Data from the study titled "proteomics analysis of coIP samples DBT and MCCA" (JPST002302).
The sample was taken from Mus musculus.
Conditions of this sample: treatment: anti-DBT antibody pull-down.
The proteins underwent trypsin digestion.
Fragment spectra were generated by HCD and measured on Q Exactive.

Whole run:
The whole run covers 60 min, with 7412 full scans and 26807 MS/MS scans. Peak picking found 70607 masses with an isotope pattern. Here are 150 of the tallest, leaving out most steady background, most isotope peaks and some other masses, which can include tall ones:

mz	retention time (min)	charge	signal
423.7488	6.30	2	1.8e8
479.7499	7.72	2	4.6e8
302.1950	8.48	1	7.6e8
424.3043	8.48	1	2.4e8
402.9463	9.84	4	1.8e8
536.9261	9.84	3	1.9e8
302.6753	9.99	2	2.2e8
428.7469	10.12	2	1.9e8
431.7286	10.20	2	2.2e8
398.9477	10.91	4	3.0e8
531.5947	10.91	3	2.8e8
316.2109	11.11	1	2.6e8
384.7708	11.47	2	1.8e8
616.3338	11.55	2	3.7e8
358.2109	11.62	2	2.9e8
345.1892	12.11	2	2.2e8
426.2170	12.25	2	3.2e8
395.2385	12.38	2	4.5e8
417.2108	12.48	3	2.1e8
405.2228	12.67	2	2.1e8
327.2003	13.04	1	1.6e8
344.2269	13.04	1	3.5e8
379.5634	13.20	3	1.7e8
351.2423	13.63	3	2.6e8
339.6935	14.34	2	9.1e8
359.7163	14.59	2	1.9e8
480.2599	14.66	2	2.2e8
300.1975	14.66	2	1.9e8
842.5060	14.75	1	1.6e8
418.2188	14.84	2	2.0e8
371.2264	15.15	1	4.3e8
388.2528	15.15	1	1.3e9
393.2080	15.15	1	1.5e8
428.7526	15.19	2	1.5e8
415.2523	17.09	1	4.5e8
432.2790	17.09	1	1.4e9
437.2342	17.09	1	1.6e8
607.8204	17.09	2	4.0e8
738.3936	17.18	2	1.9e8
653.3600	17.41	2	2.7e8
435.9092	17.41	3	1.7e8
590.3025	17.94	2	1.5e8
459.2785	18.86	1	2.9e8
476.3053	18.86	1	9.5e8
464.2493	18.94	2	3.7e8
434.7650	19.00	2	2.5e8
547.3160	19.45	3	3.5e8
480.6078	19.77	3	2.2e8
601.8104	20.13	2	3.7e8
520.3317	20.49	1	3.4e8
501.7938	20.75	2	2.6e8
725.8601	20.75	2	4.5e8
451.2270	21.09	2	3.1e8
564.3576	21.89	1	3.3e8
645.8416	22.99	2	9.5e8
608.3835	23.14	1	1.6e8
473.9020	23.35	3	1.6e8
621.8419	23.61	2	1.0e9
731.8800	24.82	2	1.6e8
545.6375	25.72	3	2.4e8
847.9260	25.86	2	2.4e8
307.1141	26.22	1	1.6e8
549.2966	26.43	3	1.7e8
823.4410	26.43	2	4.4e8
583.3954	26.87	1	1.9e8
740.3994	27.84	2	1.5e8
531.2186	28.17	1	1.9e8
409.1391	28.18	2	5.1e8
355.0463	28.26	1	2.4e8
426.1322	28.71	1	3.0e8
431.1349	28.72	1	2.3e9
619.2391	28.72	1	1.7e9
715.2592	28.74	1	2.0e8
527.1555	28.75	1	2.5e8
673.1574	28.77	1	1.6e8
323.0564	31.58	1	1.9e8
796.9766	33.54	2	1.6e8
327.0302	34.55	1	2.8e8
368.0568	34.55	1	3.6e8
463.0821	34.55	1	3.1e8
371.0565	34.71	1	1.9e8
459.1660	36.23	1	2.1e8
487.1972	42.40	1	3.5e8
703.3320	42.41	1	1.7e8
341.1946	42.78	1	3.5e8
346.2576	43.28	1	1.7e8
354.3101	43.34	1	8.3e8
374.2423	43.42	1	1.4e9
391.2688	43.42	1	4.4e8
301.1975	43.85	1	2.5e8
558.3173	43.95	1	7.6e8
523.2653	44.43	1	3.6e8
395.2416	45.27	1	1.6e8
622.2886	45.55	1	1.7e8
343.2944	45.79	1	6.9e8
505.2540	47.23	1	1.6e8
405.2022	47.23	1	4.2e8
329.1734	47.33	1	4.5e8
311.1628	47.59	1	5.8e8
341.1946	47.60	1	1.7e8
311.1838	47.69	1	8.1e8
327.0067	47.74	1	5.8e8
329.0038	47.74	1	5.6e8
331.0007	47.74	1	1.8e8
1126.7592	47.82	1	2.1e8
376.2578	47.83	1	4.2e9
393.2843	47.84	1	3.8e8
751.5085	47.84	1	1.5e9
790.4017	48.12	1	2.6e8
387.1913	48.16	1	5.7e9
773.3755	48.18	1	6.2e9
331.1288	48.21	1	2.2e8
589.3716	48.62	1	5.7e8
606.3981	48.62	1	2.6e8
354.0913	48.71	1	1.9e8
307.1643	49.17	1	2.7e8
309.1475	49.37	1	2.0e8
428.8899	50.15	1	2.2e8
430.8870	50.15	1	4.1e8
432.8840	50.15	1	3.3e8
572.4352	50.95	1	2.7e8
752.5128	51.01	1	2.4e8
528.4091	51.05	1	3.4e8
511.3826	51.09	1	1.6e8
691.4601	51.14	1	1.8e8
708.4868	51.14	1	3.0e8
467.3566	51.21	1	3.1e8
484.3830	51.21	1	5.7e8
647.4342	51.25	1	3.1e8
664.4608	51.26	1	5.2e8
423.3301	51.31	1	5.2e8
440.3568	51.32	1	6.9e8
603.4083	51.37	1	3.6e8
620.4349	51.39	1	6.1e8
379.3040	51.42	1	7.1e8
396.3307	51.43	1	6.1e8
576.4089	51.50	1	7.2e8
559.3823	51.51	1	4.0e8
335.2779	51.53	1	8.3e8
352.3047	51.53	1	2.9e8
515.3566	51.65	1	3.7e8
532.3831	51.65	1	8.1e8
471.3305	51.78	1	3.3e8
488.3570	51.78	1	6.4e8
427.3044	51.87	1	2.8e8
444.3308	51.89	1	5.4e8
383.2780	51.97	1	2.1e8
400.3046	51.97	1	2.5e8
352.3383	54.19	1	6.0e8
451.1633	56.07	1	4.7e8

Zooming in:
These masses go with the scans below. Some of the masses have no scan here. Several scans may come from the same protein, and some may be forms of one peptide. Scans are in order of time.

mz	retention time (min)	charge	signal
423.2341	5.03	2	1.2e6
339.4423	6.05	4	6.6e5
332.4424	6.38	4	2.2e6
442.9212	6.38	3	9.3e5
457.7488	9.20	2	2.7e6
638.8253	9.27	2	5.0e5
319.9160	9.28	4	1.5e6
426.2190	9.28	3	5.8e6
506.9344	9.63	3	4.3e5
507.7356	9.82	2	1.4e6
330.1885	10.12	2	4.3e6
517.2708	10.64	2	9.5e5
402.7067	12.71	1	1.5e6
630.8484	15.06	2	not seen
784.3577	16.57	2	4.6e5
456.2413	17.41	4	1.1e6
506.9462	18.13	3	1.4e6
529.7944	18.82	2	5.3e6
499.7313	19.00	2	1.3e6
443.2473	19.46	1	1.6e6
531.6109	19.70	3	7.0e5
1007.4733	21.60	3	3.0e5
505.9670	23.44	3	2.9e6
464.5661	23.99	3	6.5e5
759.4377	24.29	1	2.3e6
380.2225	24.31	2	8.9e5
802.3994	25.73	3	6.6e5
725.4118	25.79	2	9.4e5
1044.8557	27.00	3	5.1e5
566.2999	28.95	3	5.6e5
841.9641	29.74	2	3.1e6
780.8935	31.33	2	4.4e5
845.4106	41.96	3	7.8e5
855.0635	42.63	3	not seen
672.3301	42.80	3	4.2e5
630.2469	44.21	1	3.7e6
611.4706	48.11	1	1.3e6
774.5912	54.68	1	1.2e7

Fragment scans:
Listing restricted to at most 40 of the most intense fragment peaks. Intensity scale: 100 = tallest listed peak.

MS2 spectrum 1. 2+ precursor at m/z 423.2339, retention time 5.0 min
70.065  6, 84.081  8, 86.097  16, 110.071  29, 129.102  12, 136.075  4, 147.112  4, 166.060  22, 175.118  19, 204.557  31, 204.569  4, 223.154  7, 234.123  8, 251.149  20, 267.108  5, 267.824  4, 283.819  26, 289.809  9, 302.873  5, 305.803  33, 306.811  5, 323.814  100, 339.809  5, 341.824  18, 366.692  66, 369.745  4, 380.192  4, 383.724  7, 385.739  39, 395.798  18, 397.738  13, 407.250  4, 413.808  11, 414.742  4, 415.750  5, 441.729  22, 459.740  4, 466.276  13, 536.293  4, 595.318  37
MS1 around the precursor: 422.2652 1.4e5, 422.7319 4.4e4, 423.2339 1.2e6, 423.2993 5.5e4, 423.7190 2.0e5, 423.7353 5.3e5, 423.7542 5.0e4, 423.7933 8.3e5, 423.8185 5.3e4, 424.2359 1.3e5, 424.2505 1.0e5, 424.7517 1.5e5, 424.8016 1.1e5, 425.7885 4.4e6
Interpreted peaks: 175.118 -> y1 +R | 595.318 -> y5 | 366.692 -> y6++ +H | 251.149 -> b2 +LH | 223.154 -> a2 | 86.097 -> Imm-L/I | 110.071 -> Imm-H
Peptide call: LHSVSFR
Chance of being right: 85%
Protein: Aminopeptidase RNPEPL1 (Rnpepl1, G5E872)

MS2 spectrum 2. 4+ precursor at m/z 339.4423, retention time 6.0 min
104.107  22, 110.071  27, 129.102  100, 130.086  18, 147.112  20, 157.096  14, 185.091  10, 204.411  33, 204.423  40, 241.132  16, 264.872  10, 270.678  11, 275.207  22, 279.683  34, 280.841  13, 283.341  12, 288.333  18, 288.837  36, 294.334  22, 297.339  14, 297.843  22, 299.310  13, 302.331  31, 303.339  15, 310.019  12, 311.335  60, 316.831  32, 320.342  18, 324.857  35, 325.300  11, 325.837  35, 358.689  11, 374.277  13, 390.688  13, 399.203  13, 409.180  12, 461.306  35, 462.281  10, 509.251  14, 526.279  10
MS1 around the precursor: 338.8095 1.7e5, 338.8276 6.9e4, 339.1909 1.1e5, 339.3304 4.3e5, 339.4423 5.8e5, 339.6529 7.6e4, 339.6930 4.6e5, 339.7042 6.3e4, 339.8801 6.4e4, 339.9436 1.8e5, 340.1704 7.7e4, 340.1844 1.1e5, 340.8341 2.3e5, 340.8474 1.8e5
Interpreted peaks: 147.112 -> y1 +K | 275.207 -> y2 +K | 374.277 -> y3 +V | 461.306 -> y4 +S | 279.683 -> y5++ +P | 526.279 -> b4 | 399.203 -> b7++ +VGD | 129.102 -> y1-H2O | 130.086 -> y1-NH3 | 270.678 -> y5-H2O++ | 462.281 -> b4-CH4SO | 509.251 -> b4-NH3 | 390.688 -> b7-NH3++ | 409.180 -> int(HVGD) | 110.071 -> Imm-H
Peptide call: KM(+15.99)LHVGDPSVKK
Chance of being right: 99%
Protein: Plakophilin-2 (Pkp2, Q9CQ73)

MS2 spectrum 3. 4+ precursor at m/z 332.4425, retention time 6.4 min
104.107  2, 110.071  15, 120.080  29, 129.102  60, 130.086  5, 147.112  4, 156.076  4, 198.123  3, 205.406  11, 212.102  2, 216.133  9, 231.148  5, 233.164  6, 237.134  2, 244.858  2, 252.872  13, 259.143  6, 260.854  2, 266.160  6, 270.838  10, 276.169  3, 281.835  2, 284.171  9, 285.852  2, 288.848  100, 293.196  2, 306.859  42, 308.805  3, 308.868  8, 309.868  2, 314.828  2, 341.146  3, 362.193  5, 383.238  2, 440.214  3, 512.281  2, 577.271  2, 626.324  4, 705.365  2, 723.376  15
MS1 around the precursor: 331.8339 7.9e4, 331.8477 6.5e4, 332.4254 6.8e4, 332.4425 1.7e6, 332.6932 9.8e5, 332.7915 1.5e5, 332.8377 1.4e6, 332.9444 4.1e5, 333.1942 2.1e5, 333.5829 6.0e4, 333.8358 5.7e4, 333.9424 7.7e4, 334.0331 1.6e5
Interpreted peaks: 147.112 -> y1 +K | 284.171 -> y2 +H | 383.238 -> y3 +V | 512.281 -> y4 +E | 626.324 -> y5 +N | 723.376 -> y6 +P | 362.193 -> y6++ | 276.169 -> b2 +KF | 129.102 -> y1-H2O | 130.086 -> y1-NH3 | 266.160 -> y2-H2O | 705.365 -> y6-H2O | 259.143 -> b2-NH3 | 341.146 -> int(PNE) | 440.214 -> int(PNEV) | 577.271 -> int(PNEVH) | 110.071 -> Imm-H | 120.080 -> Imm-F
Peptide call: KFISKPNEVHK
Chance of being right: 99%
Protein: Immunoglobulin heavy constant mu (Ighm, P01872)

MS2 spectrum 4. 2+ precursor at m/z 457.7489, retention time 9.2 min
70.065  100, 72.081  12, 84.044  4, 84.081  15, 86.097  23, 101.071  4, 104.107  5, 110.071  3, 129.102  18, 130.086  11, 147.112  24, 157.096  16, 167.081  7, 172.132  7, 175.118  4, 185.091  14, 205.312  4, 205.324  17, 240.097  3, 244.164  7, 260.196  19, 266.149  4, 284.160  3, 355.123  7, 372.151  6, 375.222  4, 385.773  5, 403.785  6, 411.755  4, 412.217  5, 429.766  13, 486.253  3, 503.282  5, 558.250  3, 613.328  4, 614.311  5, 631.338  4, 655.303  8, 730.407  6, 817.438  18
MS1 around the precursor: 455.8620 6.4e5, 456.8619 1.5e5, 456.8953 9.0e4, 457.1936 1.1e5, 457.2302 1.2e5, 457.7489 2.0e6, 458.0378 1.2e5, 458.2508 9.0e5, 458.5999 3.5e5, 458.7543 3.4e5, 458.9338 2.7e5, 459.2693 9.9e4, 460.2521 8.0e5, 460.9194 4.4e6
Interpreted peaks: 147.112 -> y1 +K | 260.196 -> y2 +I | 375.222 -> y3 +D | 503.282 -> y4 +Q | 412.217 -> b4 | 655.303 -> b6 +QD | 129.102 -> y1-H2O | 130.086 -> y1-NH3 | 486.253 -> y4-NH3 | 70.065 -> Imm-P | 84.044 -> Imm-Q-NH3 | 84.081 -> Imm-K-NH3 | 86.097 -> Imm-L/I | 101.071 -> Imm-Q
Peptide call: SLNPQDIK
Chance of being right: 98%
Protein: EH domain-binding protein 1 (Ehbp1, Q69ZW3)

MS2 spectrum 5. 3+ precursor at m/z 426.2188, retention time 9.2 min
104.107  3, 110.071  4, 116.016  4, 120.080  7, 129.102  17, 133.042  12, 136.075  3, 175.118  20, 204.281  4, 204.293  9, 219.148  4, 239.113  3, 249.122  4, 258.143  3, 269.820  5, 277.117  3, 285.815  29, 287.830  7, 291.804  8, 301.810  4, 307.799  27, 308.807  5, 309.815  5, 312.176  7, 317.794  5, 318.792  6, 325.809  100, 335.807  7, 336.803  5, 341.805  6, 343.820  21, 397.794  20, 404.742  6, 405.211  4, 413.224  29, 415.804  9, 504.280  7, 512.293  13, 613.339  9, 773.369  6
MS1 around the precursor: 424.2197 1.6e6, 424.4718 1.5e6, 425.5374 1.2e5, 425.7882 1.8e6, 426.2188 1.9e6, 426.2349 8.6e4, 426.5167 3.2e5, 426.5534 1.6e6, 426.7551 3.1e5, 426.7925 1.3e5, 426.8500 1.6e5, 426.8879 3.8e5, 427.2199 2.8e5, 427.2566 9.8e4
Interpreted peaks: 175.118 -> y1 +R | 312.176 -> y2 +H | 413.224 -> y3 +T | 512.293 -> y4 +V | 613.339 -> y5 +T | 773.369 -> y6 +C(+57.02) | 258.143 -> b2 +KE | 405.211 -> b3 +F | 504.280 -> b4 +V | 110.071 -> Imm-H | 120.080 -> Imm-F | 133.042 -> Imm-C(cam)
Peptide call: KEFVC(+57.02)TVTHR
Chance of being right: 99%
Protein: Immunoglobulin heavy constant mu (Ighm, P01872)

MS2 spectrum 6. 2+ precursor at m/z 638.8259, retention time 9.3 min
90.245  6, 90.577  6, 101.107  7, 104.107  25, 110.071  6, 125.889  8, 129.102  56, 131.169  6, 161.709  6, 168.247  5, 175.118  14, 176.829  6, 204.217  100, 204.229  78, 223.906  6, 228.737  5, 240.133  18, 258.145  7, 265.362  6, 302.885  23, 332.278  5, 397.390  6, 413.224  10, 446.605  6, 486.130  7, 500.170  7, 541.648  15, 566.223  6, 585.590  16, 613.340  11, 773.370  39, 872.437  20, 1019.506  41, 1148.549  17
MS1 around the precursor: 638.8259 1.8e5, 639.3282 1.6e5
The same neutral mass as scan 5, in a different charge state and at about the same time. Recurring here: scan 5's b2, y1, y3, y5 and y6.
Interpreted peaks: 175.118 -> y1 +R | 413.224 -> y3 +TH | 613.340 -> y5 +TV | 773.370 -> y6 +C(+57.02) | 872.437 -> y7 +V | 1019.506 -> y8 +F | 1148.549 -> y9 +E | 258.145 -> b2 +KE | 240.133 -> b2-H2O | 101.107 -> a1 | 110.071 -> Imm-H
Peptide call: KEFVC(+57.02)TVTHR
Chance of being right: 99%
Protein: Immunoglobulin heavy constant mu (Ighm, P01872)

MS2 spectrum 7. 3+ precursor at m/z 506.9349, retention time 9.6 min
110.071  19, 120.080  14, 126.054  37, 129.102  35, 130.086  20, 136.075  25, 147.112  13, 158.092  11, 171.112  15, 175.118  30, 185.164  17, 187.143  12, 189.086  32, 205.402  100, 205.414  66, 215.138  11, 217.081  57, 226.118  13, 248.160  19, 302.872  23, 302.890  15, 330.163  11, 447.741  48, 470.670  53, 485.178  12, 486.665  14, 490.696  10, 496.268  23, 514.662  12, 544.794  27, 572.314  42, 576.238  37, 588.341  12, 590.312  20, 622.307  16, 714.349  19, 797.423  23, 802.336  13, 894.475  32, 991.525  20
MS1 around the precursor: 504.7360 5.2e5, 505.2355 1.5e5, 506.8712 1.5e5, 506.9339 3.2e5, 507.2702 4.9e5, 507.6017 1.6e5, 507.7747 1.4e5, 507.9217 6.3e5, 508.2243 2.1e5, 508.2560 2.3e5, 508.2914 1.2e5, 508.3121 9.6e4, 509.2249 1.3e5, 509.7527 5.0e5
Interpreted peaks: 175.118 -> y1 +R | 572.314 -> y4 +PK(+57.02)D | 797.423 -> y6 +PQ | 894.475 -> y7 +P | 447.741 -> y7++ | 991.525 -> y8 +P | 496.268 -> y8++ | 544.794 -> y9++ +P | 217.081 -> b2 +SE | 330.163 -> b3 +I | 158.092 -> y1-NH3 | 189.086 -> a2
Peptide call: SEITPPPPQPK(+57.02)DR
Chance of being right: 75%
Protein: Lipoamide acyltransferase component of branched-chain alpha-keto acid dehydrogenase complex, mitochondrial (Dbt, P53395), if the peptide is right

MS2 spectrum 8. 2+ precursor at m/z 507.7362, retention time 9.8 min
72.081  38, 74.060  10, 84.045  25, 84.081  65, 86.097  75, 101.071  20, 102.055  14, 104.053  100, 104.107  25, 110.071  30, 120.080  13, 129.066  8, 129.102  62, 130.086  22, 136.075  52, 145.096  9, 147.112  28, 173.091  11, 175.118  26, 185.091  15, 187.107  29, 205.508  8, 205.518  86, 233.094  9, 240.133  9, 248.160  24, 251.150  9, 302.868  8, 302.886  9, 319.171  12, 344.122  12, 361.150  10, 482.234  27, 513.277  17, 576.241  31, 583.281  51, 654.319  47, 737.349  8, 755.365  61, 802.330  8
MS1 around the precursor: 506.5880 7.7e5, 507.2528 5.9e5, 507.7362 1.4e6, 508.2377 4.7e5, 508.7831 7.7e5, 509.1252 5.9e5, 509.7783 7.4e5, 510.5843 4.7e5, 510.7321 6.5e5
Interpreted peaks: 175.118 -> y1 +R | 319.171 -> y3 +GS | 482.234 -> y4 +Y | 583.281 -> y5 +T | 654.319 -> y6 +A | 755.365 -> y7 +T | 129.066 -> b2 +AG | 361.150 -> b4 +MT | 737.349 -> y7-H2O | 101.071 -> a2 | 74.060 -> Imm-T | 104.053 -> Imm-M | 136.075 -> Imm-Y
Peptide call: AGMTATYGSR
Chance of being right: 99%
Protein: Plakophilin-2 (Pkp2, Q9CQ73)

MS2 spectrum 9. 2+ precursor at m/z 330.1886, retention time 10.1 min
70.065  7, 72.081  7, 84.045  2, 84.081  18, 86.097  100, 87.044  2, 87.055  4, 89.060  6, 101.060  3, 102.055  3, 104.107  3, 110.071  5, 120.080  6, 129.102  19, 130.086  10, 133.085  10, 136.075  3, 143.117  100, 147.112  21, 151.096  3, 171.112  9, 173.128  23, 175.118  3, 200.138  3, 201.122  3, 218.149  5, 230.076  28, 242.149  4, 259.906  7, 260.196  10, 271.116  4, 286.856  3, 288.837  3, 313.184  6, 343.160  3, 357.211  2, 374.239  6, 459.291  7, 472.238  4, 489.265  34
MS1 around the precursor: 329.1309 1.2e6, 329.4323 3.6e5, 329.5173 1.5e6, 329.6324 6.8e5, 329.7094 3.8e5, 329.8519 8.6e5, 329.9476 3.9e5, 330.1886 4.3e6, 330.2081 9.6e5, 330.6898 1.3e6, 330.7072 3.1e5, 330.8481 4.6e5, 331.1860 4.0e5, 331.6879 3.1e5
Interpreted peaks: 147.112 -> y1 +K | 489.265 -> y5 | 171.112 -> b2 +IG | 129.102 -> y1-H2O | 130.086 -> y1-NH3 | 472.238 -> y5-NH3 | 143.117 -> a2 | 200.138 -> a3 | 343.160 -> int(GSPT) | 70.065 -> Imm-P | 84.081 -> Imm-K-NH3 | 86.097 -> Imm-L/I
Peptide call: IGGSPTK
Chance of being right: 25%
Also possible: GLDLGGK (10%)
More than one sequence is compatible with the scan.
Protein: Isoform 2 of Arylsulfatase G (Arsg, Q3TYD4-2), if the peptide is right

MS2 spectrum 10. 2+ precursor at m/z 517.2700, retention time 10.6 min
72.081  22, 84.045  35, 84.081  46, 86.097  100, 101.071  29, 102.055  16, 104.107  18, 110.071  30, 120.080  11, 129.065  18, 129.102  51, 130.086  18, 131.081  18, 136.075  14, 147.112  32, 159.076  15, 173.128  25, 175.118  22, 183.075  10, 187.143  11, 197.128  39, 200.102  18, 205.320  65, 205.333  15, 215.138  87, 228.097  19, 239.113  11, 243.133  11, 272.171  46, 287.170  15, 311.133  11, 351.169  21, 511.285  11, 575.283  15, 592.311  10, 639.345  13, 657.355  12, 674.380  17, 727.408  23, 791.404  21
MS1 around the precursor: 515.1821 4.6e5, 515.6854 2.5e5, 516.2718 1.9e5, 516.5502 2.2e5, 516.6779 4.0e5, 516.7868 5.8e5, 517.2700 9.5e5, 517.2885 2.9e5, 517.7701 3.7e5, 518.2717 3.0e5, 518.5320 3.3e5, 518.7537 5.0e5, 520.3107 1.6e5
Interpreted peaks: 147.112 -> y1 +K | 351.169 -> y3 +GM(+15.99) | 592.311 -> y5 +QL | 791.404 -> y7 +AQ | 243.133 -> b2 +EI | 129.102 -> y1-H2O | 130.086 -> y1-NH3 | 287.170 -> y3-CH4SO | 575.283 -> y5-NH3 | 727.408 -> y7-CH4SO | 102.055 -> a1 | 215.138 -> a2 | 84.045 -> Imm-E-H2O | 84.081 -> Imm-K-NH3 | 86.097 -> Imm-L/I | 101.071 -> Imm-Q
Peptide call: EIAQQLGM(+15.99)K
Chance of being right: 99%
Protein: NADH dehydrogenase [ubiquinone] 1 alpha subcomplex subunit 10, mitochondrial (Ndufa10, Q99LC3)

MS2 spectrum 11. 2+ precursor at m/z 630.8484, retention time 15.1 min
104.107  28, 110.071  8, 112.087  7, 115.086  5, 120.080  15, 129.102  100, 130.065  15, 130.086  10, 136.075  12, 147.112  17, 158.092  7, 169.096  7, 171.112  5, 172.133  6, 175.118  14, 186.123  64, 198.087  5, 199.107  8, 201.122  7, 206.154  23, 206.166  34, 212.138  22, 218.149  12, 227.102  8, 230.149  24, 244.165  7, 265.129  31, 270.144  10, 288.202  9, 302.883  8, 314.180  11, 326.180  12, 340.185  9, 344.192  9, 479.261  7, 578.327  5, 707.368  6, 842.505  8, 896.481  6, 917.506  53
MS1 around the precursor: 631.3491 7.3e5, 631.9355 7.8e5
Interpreted peaks: 147.112 -> y1 +K | 218.149 -> y2 +A | 479.261 -> y4 +NF | 578.327 -> y5 +V | 707.368 -> y6 +E | 917.506 -> y8 +PL | 344.192 -> b4 | 896.481 -> b9 | 129.102 -> y1-H2O | 130.086 -> y1-NH3 | 201.122 -> y2-NH3 | 198.087 -> b3-H2O | 326.180 -> b4-H2O | 340.185 -> int(PLE) | 120.080 -> Imm-F
Peptide call: GTGKPLEVNFAK
Chance of being right: 99%
Protein: Laminin subunit alpha-2 (Lama2, Q60675)

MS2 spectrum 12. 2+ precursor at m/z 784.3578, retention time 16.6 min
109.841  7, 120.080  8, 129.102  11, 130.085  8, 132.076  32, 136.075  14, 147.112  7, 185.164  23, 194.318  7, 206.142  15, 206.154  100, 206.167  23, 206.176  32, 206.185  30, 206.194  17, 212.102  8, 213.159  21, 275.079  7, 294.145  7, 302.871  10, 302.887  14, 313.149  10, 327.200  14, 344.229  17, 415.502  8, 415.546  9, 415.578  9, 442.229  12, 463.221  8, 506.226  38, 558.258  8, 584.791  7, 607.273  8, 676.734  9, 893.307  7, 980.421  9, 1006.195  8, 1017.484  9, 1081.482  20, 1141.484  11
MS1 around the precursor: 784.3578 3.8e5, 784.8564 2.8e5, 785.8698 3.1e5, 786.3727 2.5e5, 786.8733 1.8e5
Interpreted peaks: 147.112 -> y1 +K | 294.145 -> y2 +M(+15.99) | 506.226 -> y4 +PD | 607.273 -> y5 +T | 1081.482 -> y9 | 213.159 -> b2 +LV | 327.200 -> b3 +N | 129.102 -> y1-H2O | 130.085 -> y1-NH3 | 442.229 -> y4-CH4SO | 1017.484 -> y9-CH4SO | 185.164 -> a2 | 120.080 -> Imm-F
Peptide call: LVNC(+57.02)PETFTPDM(+15.99)K
Chance of being right: 99%
Protein: Pyruvate dehydrogenase phosphatase regulatory subunit, mitochondrial (Pdpr, Q7TSQ8)

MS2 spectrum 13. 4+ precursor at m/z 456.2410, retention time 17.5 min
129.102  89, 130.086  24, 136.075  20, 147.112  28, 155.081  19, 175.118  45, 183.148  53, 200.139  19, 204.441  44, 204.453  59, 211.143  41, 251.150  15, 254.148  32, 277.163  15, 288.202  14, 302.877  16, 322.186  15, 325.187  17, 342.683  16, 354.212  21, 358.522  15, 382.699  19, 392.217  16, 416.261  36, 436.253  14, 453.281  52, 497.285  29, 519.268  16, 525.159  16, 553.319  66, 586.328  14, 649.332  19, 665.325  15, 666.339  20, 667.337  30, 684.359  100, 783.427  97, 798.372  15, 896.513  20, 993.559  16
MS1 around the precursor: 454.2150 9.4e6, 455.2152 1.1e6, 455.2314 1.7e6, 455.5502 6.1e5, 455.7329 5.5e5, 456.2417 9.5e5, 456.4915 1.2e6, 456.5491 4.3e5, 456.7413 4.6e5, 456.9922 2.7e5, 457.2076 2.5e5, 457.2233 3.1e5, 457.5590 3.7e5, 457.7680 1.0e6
Interpreted peaks: 175.118 -> y1 +R | 288.202 -> y2 +L | 416.261 -> y3 +Q | 553.319 -> y4 +H | 277.163 -> y4++ | 684.359 -> y5 +M | 342.683 -> y5++ | 783.427 -> y6 +V | 392.217 -> y6++ | 896.513 -> y7 +L | 993.559 -> y8 +P | 497.285 -> y8++ | 200.139 -> b2 +KA | 354.212 -> b4 +PG | 453.281 -> b5 +V | 667.337 -> y5-NH3 | 436.253 -> b5-NH3 | 155.081 -> int(PG) | 183.148 -> int(PL-CO) | 211.143 -> int(PL) | 254.148 -> int(PGV) | 325.187 -> int(NPL)
Peptide call: KAPGVM(+15.99)DNPLVMHQLR
Chance of being right: 99%
Protein: Myosin-6 (Myh6, Q02566)

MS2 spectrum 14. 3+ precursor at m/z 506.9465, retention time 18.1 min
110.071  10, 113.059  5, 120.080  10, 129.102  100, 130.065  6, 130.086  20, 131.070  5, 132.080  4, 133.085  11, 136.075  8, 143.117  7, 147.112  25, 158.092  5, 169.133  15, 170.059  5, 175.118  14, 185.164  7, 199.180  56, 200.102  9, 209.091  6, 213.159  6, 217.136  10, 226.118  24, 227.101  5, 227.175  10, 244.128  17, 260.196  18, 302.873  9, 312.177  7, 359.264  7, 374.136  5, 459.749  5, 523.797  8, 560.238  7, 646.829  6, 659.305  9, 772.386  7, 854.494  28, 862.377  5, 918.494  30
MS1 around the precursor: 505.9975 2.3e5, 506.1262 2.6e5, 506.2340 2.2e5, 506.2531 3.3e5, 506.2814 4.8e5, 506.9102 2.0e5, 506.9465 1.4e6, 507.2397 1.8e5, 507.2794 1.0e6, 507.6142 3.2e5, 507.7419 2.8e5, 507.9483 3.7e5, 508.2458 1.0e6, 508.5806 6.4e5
Interpreted peaks: 147.112 -> y1 +K | 260.196 -> y2 +L | 359.264 -> y3 +V | 918.494 -> y8 | 459.749 -> y8++ | 523.797 -> y9++ +K | 646.829 -> y11++ +MD | 227.175 -> b2 +IL | 129.102 -> y1-H2O | 130.086 -> y1-NH3 | 854.494 -> y8-CH4SO | 199.180 -> a2 | 374.136 -> int(PEM(+15.99)) | 560.238 -> int(PEM(+15.99)SV) | 659.305 -> int(PEM(+15.99)SVV)
Peptide call: ILMDKPEM(+15.99)SVVLK
Chance of being right: 99%
Protein: Puromycin-sensitive aminopeptidase (Npepps, Q11011)

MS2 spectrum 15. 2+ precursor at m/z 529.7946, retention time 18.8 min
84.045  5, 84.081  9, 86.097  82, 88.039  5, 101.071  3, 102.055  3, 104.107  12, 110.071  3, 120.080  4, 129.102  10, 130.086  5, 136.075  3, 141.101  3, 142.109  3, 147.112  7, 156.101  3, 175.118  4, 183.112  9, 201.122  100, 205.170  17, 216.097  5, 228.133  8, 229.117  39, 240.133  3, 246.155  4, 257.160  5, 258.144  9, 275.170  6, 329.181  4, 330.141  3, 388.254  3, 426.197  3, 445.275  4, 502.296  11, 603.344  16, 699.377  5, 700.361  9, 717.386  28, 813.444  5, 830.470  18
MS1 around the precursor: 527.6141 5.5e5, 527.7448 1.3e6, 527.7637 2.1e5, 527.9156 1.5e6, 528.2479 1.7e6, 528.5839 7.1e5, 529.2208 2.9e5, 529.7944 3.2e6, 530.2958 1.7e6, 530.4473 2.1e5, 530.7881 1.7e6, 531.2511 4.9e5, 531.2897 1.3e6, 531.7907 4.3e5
Interpreted peaks: 147.112 -> y1 +K | 275.170 -> y2 +Q | 388.254 -> y3 +L | 445.275 -> y4 +G | 502.296 -> y5 +G | 603.344 -> y6 +T | 717.386 -> y7 +N | 830.470 -> y8 +L | 229.117 -> b2 +DL | 129.102 -> y1-H2O | 130.086 -> y1-NH3 | 257.160 -> y2-H2O | 258.144 -> y2-NH3 | 699.377 -> y7-H2O | 700.361 -> y7-NH3 | 813.444 -> y8-NH3 | 88.039 -> a1 | 201.122 -> a2 | 216.097 -> int(NT) | 228.133 -> int(LN) | 329.181 -> int(LNT) | 330.141 -> int(NTGG) | 84.045 -> Imm-Q-NH3 | 84.081 -> Imm-K-NH3 | 86.097 -> Imm-L/I | 101.071 -> Imm-Q
Peptide call: DLLNTGGLQK
Chance of being right: 99%
Protein: Plakophilin-2 (Pkp2, Q9CQ73)

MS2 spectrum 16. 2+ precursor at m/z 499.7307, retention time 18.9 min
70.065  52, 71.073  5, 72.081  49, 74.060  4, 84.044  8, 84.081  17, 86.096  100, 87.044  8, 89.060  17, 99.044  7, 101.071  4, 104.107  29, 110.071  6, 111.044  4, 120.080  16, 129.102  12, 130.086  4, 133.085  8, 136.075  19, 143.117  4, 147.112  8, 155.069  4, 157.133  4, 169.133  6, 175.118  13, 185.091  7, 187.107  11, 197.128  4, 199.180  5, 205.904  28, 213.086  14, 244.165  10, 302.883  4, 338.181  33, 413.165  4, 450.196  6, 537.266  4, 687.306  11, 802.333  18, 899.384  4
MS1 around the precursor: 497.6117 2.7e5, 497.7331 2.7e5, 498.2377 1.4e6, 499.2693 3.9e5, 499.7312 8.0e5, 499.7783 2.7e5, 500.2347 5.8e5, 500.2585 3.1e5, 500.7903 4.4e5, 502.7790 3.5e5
Interpreted peaks: 175.118 -> y1 +R | 338.181 -> y2 +Y | 687.306 -> y5 +FSD | 802.333 -> y6 +D | 899.384 -> y7 +P | 450.196 -> y7++ | 197.128 -> b2 +VP | 169.133 -> a2 | 185.091 -> int(PD-CO) | 213.086 -> int(PD) | 70.065 -> Imm-P | 72.081 -> Imm-V | 120.080 -> Imm-F | 136.075 -> Imm-Y
Peptide call: VPDFSDYR
Chance of being right: 99%
Protein: Cytochrome b-c1 complex subunit Rieske, mitochondrial (Uqcrfs1, Q9CR68)

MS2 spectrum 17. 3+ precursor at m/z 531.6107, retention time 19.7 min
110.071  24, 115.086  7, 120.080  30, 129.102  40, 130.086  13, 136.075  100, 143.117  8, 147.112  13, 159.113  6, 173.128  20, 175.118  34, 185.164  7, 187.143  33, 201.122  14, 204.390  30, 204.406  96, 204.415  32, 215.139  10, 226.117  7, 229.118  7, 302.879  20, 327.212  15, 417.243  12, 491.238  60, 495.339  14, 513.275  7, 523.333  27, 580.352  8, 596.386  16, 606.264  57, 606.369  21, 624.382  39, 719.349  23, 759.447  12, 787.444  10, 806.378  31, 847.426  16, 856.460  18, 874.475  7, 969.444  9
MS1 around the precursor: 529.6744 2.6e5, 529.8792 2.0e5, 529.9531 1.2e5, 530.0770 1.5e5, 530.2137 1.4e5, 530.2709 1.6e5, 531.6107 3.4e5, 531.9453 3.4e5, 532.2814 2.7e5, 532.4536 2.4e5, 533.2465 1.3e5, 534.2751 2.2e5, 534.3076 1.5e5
Interpreted peaks: 175.118 -> y1 +R | 491.238 -> y4 +GC(+57.02)V | 606.264 -> y5 +D | 719.349 -> y6 +L | 806.378 -> y7 +S | 969.444 -> y8 +Y | 327.212 -> b3 +RIG | 523.333 -> b5 +PV | 624.382 -> b6 +T | 787.444 -> b7 +Y | 874.475 -> b8 +S | 606.369 -> b6-H2O | 856.460 -> b8-H2O | 495.339 -> a5 | 596.386 -> a6 | 759.447 -> a7 | 173.128 -> int(VT-CO) | 201.122 -> int(VT) | 229.118 -> int(LD) | 136.075 -> Imm-Y
Peptide call: RIGPVTYSLDGC(+57.02)VR
Chance of being right: 99%
Protein: Laminin subunit alpha-2 (Lama2, Q60675)

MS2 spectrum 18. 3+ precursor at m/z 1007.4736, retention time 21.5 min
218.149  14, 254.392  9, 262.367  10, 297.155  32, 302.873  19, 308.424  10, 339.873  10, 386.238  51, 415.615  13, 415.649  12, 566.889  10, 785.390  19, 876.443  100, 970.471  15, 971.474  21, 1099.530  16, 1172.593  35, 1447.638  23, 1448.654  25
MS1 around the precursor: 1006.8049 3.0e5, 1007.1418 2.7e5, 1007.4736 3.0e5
Interpreted peaks: 218.149 -> y2 +AK | 386.238 -> y4 +PA | 876.443 -> y8 | 1172.593 -> y11 +PAQ | 1447.638 -> y13 +C(+57.02)D | 785.390 -> b7 | 970.471 -> b9 +AN | 297.155 -> int(PAQ) | 971.474 -> b9 13C | 1448.654 -> y13 13C
Peptide call: SFQALHTANQM(+15.99)VNIC(+57.02)DPAQPETYPAAK with an M+2 precursor
Chance of being right: 85%
Protein: Alpha-mannosidase 2C1 (Man2c1, Q91W89)

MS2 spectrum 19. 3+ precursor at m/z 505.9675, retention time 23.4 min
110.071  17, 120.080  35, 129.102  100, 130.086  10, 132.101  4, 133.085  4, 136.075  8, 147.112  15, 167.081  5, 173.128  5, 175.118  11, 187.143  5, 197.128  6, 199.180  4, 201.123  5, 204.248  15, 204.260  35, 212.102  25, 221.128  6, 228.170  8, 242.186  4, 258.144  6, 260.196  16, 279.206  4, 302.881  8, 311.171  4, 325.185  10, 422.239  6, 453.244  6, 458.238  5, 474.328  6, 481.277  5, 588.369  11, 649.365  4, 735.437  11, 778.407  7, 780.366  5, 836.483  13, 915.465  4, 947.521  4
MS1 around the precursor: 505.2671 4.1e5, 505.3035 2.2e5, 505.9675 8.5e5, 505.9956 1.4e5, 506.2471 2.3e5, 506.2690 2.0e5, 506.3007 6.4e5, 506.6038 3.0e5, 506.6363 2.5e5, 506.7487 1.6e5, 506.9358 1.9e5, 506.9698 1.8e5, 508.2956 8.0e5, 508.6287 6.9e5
Interpreted peaks: 147.112 -> y1 +K | 260.196 -> y2 +L | 187.143 -> y3++ +I | 474.328 -> y4 +T | 588.369 -> y5 +N | 735.437 -> y6 +F | 836.483 -> y7 +T | 228.170 -> b2 +VK | 129.102 -> y1-H2O | 130.086 -> y1-NH3 | 242.186 -> y2-H2O | 947.521 -> y8-NH3 | 422.239 -> b4-NH3 | 325.185 -> int(PNL) | 453.244 -> int(PNLQ) | 120.080 -> Imm-F
Peptide call: VKPNLQTFNTILK
Chance of being right: 99%
Protein: Small ribosomal subunit protein mS39 (Ptcd3, Q14C51)

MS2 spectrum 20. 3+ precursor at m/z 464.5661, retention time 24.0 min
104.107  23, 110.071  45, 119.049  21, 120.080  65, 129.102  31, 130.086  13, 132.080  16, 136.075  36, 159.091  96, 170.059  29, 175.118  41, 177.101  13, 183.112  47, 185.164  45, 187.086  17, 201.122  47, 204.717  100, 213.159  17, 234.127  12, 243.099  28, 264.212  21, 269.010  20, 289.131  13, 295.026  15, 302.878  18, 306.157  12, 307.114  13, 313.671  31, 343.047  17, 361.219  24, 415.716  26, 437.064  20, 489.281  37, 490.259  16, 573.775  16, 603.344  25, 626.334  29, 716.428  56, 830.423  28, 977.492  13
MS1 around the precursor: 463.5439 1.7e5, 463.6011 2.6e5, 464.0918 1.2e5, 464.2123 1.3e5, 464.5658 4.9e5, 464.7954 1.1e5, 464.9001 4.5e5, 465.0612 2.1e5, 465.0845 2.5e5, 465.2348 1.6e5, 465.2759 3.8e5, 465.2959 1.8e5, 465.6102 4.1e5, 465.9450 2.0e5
Interpreted peaks: 175.118 -> y1 +R | 361.219 -> y3 +SV | 489.281 -> y4 +Q | 626.334 -> y5 +H | 313.671 -> y5++ | 830.423 -> y7 +GF | 415.716 -> y7++ | 977.492 -> y8 +F | 573.775 -> y9-NH3++ | 201.122 -> a2 | 110.071 -> Imm-H | 120.080 -> Imm-F | 159.091 -> Imm-W
Peptide call: EVWFGFHQSVR
Chance of being right: 99%
Protein: Protein argonaute-2 (Ago2, Q8CJG0) (or a close relative)

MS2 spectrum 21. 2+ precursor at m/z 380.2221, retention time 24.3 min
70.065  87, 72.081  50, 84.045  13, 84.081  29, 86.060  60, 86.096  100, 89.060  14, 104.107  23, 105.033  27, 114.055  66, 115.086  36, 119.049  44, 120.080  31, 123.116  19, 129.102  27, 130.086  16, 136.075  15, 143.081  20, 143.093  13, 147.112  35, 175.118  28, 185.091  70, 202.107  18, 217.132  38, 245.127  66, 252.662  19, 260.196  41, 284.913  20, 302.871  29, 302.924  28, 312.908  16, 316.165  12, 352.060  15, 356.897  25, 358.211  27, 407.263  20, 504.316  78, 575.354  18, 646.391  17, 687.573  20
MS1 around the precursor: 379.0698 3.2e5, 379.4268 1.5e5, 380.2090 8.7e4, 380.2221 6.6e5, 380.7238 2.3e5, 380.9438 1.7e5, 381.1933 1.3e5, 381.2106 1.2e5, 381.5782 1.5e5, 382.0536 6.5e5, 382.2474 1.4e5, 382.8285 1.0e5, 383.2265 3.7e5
Interpreted peaks: 147.112 -> y1 +K | 260.196 -> y2 +L | 407.263 -> y3 +F | 504.316 -> y4 +P | 252.662 -> y4++ | 575.354 -> y5 +A | 646.391 -> y6 +A | 114.055 -> b1 +(+42.01)-A | 185.091 -> b2 +A | 129.102 -> y1-H2O | 130.086 -> y1-NH3 | 86.060 -> a1 | 115.086 -> int(AA-CO) | 143.081 -> int(AA) | 217.132 -> int(PF-CO) | 245.127 -> int(PF) | 316.165 -> int(APF) | 358.211 -> int(PFL) | 70.065 -> Imm-P | 84.081 -> Imm-K-NH3 | 86.096 -> Imm-L/I | 120.080 -> Imm-F
Peptide call: (+42.01)-AAAPFLK
Chance of being right: 99%
Protein: Alpha-mannosidase 2C1 (Man2c1, Q91W89)

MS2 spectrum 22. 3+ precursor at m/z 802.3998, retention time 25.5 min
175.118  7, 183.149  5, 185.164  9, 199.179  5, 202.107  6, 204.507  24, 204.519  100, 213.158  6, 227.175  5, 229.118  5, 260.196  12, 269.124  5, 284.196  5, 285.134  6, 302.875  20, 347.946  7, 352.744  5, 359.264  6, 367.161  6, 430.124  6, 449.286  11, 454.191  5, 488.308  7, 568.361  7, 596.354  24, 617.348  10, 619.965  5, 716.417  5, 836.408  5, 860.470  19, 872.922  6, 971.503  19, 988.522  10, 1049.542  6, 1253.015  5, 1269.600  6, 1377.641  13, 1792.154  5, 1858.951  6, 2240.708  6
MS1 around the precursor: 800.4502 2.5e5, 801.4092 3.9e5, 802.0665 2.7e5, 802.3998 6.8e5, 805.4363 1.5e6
Interpreted peaks: 260.196 -> y2 +LK | 359.264 -> y3 +V | 488.308 -> y4 +E | 617.348 -> y5 +E | 716.417 -> y6 +V | 860.470 -> y8 +GS | 988.522 -> y9 +Q | 213.158 -> b2 +VL | 449.286 -> b4 +VH | 596.354 -> b5 +F | 1049.542 -> b10 | 971.503 -> y9-NH3 | 185.164 -> a2 | 568.361 -> a5 | 367.161 -> int(PPGD) | 454.191 -> int(PPGDS)
Peptide call: VLVHFPPGDSYGM(+15.99)QGSVEEVLK with an M+1 precursor
Chance of being right: 75%
Also possible: VLVHFPP(+15.99)GDSYGMQGSVEEVLK with an M+1 precursor (20%)
Localization is not certain.
Protein: Alpha-mannosidase 2C1 (Man2c1, Q91W89)

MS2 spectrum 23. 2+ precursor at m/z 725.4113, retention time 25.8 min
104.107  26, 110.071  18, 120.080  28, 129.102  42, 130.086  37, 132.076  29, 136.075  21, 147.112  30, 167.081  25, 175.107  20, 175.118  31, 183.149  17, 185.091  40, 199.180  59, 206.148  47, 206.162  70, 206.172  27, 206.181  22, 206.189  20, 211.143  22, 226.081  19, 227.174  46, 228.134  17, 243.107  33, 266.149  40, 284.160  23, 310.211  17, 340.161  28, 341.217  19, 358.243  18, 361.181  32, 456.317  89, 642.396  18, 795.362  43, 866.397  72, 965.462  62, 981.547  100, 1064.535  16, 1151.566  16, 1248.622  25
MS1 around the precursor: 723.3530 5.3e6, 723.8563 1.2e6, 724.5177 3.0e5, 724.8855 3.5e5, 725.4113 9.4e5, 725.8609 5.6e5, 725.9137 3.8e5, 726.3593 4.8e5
Interpreted peaks: 147.112 -> y1 +K | 456.317 -> y4 +PLV | 642.396 -> y5 +W | 981.547 -> y8 +PNQ | 227.174 -> b2 +LL | 341.217 -> b3 +N | 129.102 -> y1-H2O | 130.086 -> y1-NH3 | 199.180 -> a2 | 310.211 -> int(PLV) | 340.161 -> int(NQP)
Peptide call: LLNQPNQWPLVK
Chance of being right: 99%
Protein: Junction plakoglobin (Jup, Q02257)
Likely interfering peptide: TTPSVVAFTADGER, 2+, precursor 725.86. Ions: 175.118 -> y1 | 361.181 -> y3 | 795.362 -> y7 | 866.397 -> y8 | 965.462 -> y9 | 1064.535 -> y10 | 1151.566 -> y11 | 1248.622 -> y12

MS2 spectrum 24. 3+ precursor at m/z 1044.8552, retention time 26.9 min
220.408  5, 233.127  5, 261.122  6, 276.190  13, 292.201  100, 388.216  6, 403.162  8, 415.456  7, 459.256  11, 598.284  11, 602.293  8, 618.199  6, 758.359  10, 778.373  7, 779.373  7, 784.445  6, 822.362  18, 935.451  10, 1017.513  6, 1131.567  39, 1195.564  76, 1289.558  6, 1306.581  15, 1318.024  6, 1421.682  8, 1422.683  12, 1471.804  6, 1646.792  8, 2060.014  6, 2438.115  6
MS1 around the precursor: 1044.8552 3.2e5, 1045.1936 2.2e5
Interpreted peaks: nothing assigned
Peptide call: not identified

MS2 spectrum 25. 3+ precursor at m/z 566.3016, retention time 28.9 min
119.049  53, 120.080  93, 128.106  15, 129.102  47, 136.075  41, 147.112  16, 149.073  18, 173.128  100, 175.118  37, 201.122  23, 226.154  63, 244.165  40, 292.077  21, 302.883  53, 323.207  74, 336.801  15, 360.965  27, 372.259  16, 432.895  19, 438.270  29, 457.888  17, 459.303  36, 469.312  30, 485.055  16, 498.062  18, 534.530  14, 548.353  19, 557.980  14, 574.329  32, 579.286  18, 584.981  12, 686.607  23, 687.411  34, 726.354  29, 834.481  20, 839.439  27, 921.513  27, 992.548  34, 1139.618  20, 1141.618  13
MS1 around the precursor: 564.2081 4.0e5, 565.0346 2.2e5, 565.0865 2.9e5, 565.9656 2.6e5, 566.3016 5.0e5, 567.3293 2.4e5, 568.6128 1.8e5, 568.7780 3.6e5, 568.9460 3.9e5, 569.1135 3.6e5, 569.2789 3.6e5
Interpreted peaks: 175.118 -> y1 +R | 459.303 -> y3 +K(+57.02)V | 574.329 -> y4 +D | 687.411 -> y5 +I | 834.481 -> y6 +F | 921.513 -> y7 +S | 992.548 -> y8 +A | 1139.618 -> y9 +F | 201.122 -> b2 +SL | 173.128 -> a2 | 120.080 -> Imm-F
Peptide call: SLNDKFASFIDK(+57.02)VR
Chance of being right: 75%
Protein: Keratin, type II cytoskeletal 1 (Krt1, P04104) (or a close relative), a common contaminant, if the peptide is right

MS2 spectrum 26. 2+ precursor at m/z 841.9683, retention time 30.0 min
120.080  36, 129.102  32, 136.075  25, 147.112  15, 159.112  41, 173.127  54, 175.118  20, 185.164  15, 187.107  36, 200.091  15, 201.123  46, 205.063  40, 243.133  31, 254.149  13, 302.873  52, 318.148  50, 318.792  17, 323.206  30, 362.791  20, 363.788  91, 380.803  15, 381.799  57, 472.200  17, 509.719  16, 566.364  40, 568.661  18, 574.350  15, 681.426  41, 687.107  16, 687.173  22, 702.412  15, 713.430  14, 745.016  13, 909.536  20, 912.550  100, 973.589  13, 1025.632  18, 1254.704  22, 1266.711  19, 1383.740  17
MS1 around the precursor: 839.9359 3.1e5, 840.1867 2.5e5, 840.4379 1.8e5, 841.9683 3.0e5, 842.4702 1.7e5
Interpreted peaks: 147.112 -> y1 +K | 574.350 -> y6 | 702.412 -> y7 +Q | 912.550 -> y9 +PL | 1025.632 -> y10 +I | 1254.704 -> y13 +GGD | 1383.740 -> y14 +E | 187.107 -> b2 +SV | 129.102 -> y1-H2O | 159.112 -> a2
Peptide call: SVLEGGDIPLQGLSGLK
Chance of being right: 99%
Protein: Sorbin and SH3 domain-containing protein 1 (Sorbs1, Q62417)

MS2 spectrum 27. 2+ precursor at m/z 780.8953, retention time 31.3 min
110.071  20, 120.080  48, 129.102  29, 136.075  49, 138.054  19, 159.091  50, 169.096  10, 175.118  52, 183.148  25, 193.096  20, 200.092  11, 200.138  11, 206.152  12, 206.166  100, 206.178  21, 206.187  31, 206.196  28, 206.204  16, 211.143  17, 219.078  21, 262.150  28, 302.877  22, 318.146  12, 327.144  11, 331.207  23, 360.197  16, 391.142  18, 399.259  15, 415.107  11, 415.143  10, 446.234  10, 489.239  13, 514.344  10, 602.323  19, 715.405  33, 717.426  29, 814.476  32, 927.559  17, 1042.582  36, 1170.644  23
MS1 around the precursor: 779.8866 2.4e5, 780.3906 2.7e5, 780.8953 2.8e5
Interpreted peaks: 175.118 -> y1 +R | 360.197 -> y3 +QG | 489.239 -> y4 +E | 602.323 -> y5 +L | 715.405 -> y6 +L | 814.476 -> y7 +V | 927.559 -> y8 +I | 1042.582 -> y9 +D | 1170.644 -> y10 +Q | 391.142 -> b3 +M(+15.99)GW | 327.144 -> b3-CH4SO | 159.091 -> Imm-W
Peptide call: M(+15.99)GWQDIVLLEQGR
Chance of being right: 98%
Protein: Pyruvate dehydrogenase phosphatase regulatory subunit, mitochondrial (Pdpr, Q7TSQ8)

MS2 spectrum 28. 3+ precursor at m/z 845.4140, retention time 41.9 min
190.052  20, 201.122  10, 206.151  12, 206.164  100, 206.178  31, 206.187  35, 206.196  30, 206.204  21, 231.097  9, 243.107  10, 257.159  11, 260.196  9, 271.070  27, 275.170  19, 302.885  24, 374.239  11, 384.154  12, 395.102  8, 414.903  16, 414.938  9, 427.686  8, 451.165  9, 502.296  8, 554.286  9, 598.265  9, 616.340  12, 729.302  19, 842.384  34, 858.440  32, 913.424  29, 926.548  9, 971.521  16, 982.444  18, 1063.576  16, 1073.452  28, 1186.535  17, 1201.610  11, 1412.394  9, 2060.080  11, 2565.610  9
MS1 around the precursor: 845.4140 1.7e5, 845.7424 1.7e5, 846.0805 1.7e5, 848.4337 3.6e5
Interpreted peaks: 275.170 -> y2 +QK | 374.239 -> y3 +V | 502.296 -> y4 +Q | 616.340 -> y5 +N | 858.440 -> y7 +NQ | 971.521 -> y8 +L | 1201.610 -> y10 +TE | 190.052 -> b1 +(+42.01)-M(+15.99) | 598.265 -> b5 | 729.302 -> b6 +M | 842.384 -> b7 +I | 913.424 -> b8 +A | 1073.452 -> b9 +C(+57.02) | 1186.535 -> b10 +L | 257.159 -> y2-H2O
Peptide call: (+42.01)-M(+15.99)IASHMIAC(+57.02)LFTELNQNQVQK
Chance of being right: 90%
Protein: Hexokinase-2 (Hk2, O08528)

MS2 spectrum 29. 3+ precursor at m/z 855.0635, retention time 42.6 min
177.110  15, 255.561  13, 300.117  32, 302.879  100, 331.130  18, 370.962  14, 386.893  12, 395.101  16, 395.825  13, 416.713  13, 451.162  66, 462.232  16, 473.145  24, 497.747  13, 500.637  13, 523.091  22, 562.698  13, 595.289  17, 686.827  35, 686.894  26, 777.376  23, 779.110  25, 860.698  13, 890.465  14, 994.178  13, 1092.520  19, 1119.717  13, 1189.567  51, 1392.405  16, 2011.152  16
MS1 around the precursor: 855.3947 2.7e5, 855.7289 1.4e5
Interpreted peaks: 462.232 -> y3 +WEK | 777.376 -> y6 +SVE | 890.465 -> y7 +I | 1092.520 -> y9 +SD | 1189.567 -> y10 +P | 595.289 -> y10++ | 300.117 -> int(PSD)
Peptide call: SVSLTC(+57.02)MINGFYPSDISVEWEK with an M+1 precursor
Chance of being right: 30%
Also possible: VRGLPWSC(+57.02)SAEEVMRFFSDC(+57.02)K with an M+2 precursor (10%)
More than one sequence is compatible with the scan.

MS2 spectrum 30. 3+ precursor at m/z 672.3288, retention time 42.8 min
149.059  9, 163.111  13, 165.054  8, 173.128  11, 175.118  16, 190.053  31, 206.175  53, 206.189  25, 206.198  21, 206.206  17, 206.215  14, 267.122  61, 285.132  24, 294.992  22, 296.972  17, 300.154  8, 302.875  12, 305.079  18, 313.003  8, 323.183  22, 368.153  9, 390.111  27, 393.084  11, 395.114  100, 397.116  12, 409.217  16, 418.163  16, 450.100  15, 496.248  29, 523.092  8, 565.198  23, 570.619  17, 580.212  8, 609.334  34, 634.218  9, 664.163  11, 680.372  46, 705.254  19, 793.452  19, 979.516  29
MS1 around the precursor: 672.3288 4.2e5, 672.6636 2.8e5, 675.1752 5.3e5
Interpreted peaks: 175.118 -> y1 +R | 409.217 -> y3 +FS | 496.248 -> y4 +S | 609.334 -> y5 +L | 680.372 -> y6 +A | 793.452 -> y7 +L | 979.516 -> y9 +GE | 190.053 -> b1 +(+42.01)-M(+15.99) | 305.079 -> b2 +D | 418.163 -> b3 +L | 565.198 -> b4 +M(+15.99) | 634.218 -> b5-H2O | 705.254 -> b6-H2O | 300.154 -> int(LGE)
Peptide call: (+42.01)-M(+15.99)DLM(+15.99)SALSLGELALSFSR
Chance of being right: 99%
Protein: Trimeric intracellular cation channel type A (Tmem38a, Q3TMP8)

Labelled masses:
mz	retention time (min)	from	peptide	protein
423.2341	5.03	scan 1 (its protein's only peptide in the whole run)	LHSVSFR	Rnpepl1 (rests on one peptide)
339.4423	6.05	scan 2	KM(+15.99)LHVGDPSVKK	Pkp2
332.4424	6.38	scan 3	KFISKPNEVHK	Ighm
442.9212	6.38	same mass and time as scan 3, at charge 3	KFISKPNEVHK	Ighm
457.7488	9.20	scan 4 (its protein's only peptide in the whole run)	SLNPQDIK	Ehbp1 (rests on one peptide)
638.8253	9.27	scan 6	KEFVC(+57.02)TVTHR	Ighm
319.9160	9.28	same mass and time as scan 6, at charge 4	KEFVC(+57.02)TVTHR	Ighm
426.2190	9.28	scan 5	KEFVC(+57.02)TVTHR	Ighm
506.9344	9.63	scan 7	SEITPPPPQPK(+57.02)DR (uncertain)	Dbt, if the peptide is right
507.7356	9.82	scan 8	AGMTATYGSR	Pkp2
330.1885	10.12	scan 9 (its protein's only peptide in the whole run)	IGGSPTK (only a guess)	Arsg, if the peptide is right (rests on one peptide)
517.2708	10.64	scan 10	EIAQQLGM(+15.99)K	Ndufa10
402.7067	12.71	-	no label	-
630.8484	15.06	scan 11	GTGKPLEVNFAK	Lama2
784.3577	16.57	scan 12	LVNC(+57.02)PETFTPDM(+15.99)K	Pdpr
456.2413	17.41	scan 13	KAPGVM(+15.99)DNPLVMHQLR	Myh6
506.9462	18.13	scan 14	ILMDKPEM(+15.99)SVVLK	Npepps
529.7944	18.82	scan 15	DLLNTGGLQK	Pkp2
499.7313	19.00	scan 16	VPDFSDYR	Uqcrfs1
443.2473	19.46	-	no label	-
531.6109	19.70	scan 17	RIGPVTYSLDGC(+57.02)VR	Lama2
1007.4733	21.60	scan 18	SFQALHTANQM(+15.99)VNIC(+57.02)DPAQPETYPAAK with an M+2 precursor	Man2c1
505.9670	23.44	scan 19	VKPNLQTFNTILK	Ptcd3
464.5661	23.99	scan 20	EVWFGFHQSVR	Ago2 (or a close relative)
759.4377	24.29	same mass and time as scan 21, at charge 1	(+42.01)-AAAPFLK	Man2c1
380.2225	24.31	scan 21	(+42.01)-AAAPFLK	Man2c1
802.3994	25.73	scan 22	VLVHFPPGDSYGM(+15.99)QGSVEEVLK with an M+1 precursor (site uncertain)	Man2c1
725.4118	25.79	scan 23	LLNQPNQWPLVK	Jup
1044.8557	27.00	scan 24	no label	-
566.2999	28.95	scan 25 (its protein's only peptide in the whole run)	SLNDKFASFIDK(+57.02)VR (uncertain)	Krt1 (or a close relative), a contaminant, if the peptide is right (rests on one peptide)
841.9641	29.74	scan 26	SVLEGGDIPLQGLSGLK	Sorbs1
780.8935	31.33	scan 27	M(+15.99)GWQDIVLLEQGR	Pdpr
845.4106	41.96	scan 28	(+42.01)-M(+15.99)IASHMIAC(+57.02)LFTELNQNQVQK	Hk2
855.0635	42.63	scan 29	SVSLTC(+57.02)MINGFYPSDISVEWEK with an M+1 precursor (only a guess)	-
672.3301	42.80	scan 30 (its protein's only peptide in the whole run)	(+42.01)-M(+15.99)DLM(+15.99)SALSLGELALSFSR	Tmem38a (rests on one peptide)
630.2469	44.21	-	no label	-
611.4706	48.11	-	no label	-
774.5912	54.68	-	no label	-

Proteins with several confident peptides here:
- Scans 2, 8 and 15: 3 peptides of Plakophilin-2 (Pkp2, Q9CQ73). These scans cover residues 113-122, 650-661 and 726-735 of its 795 residues.
- Scans 3, 5 and 6: 2 peptides of Immunoglobulin heavy constant mu (Ighm, P01872). These scans cover residues 300-309 and 317-327 of its 454 residues.
- Scans 11 and 17: 2 peptides of Laminin subunit alpha-2 (Lama2, Q60675). These scans cover residues 2894-2907 and 3092-3103 of its 3118 residues.
- Scans 12 and 27: 2 peptides of Pyruvate dehydrogenase phosphatase regulatory subunit, mitochondrial (Pdpr, Q7TSQ8). These scans cover residues 63-75 and 353-365 of its 878 residues.
- Scans 18, 21 and 22: 3 peptides of Alpha-mannosidase 2C1 (Man2c1, Q91W89). These scans cover residues 2-8, 208-234 and 419-440 of its 1039 residues.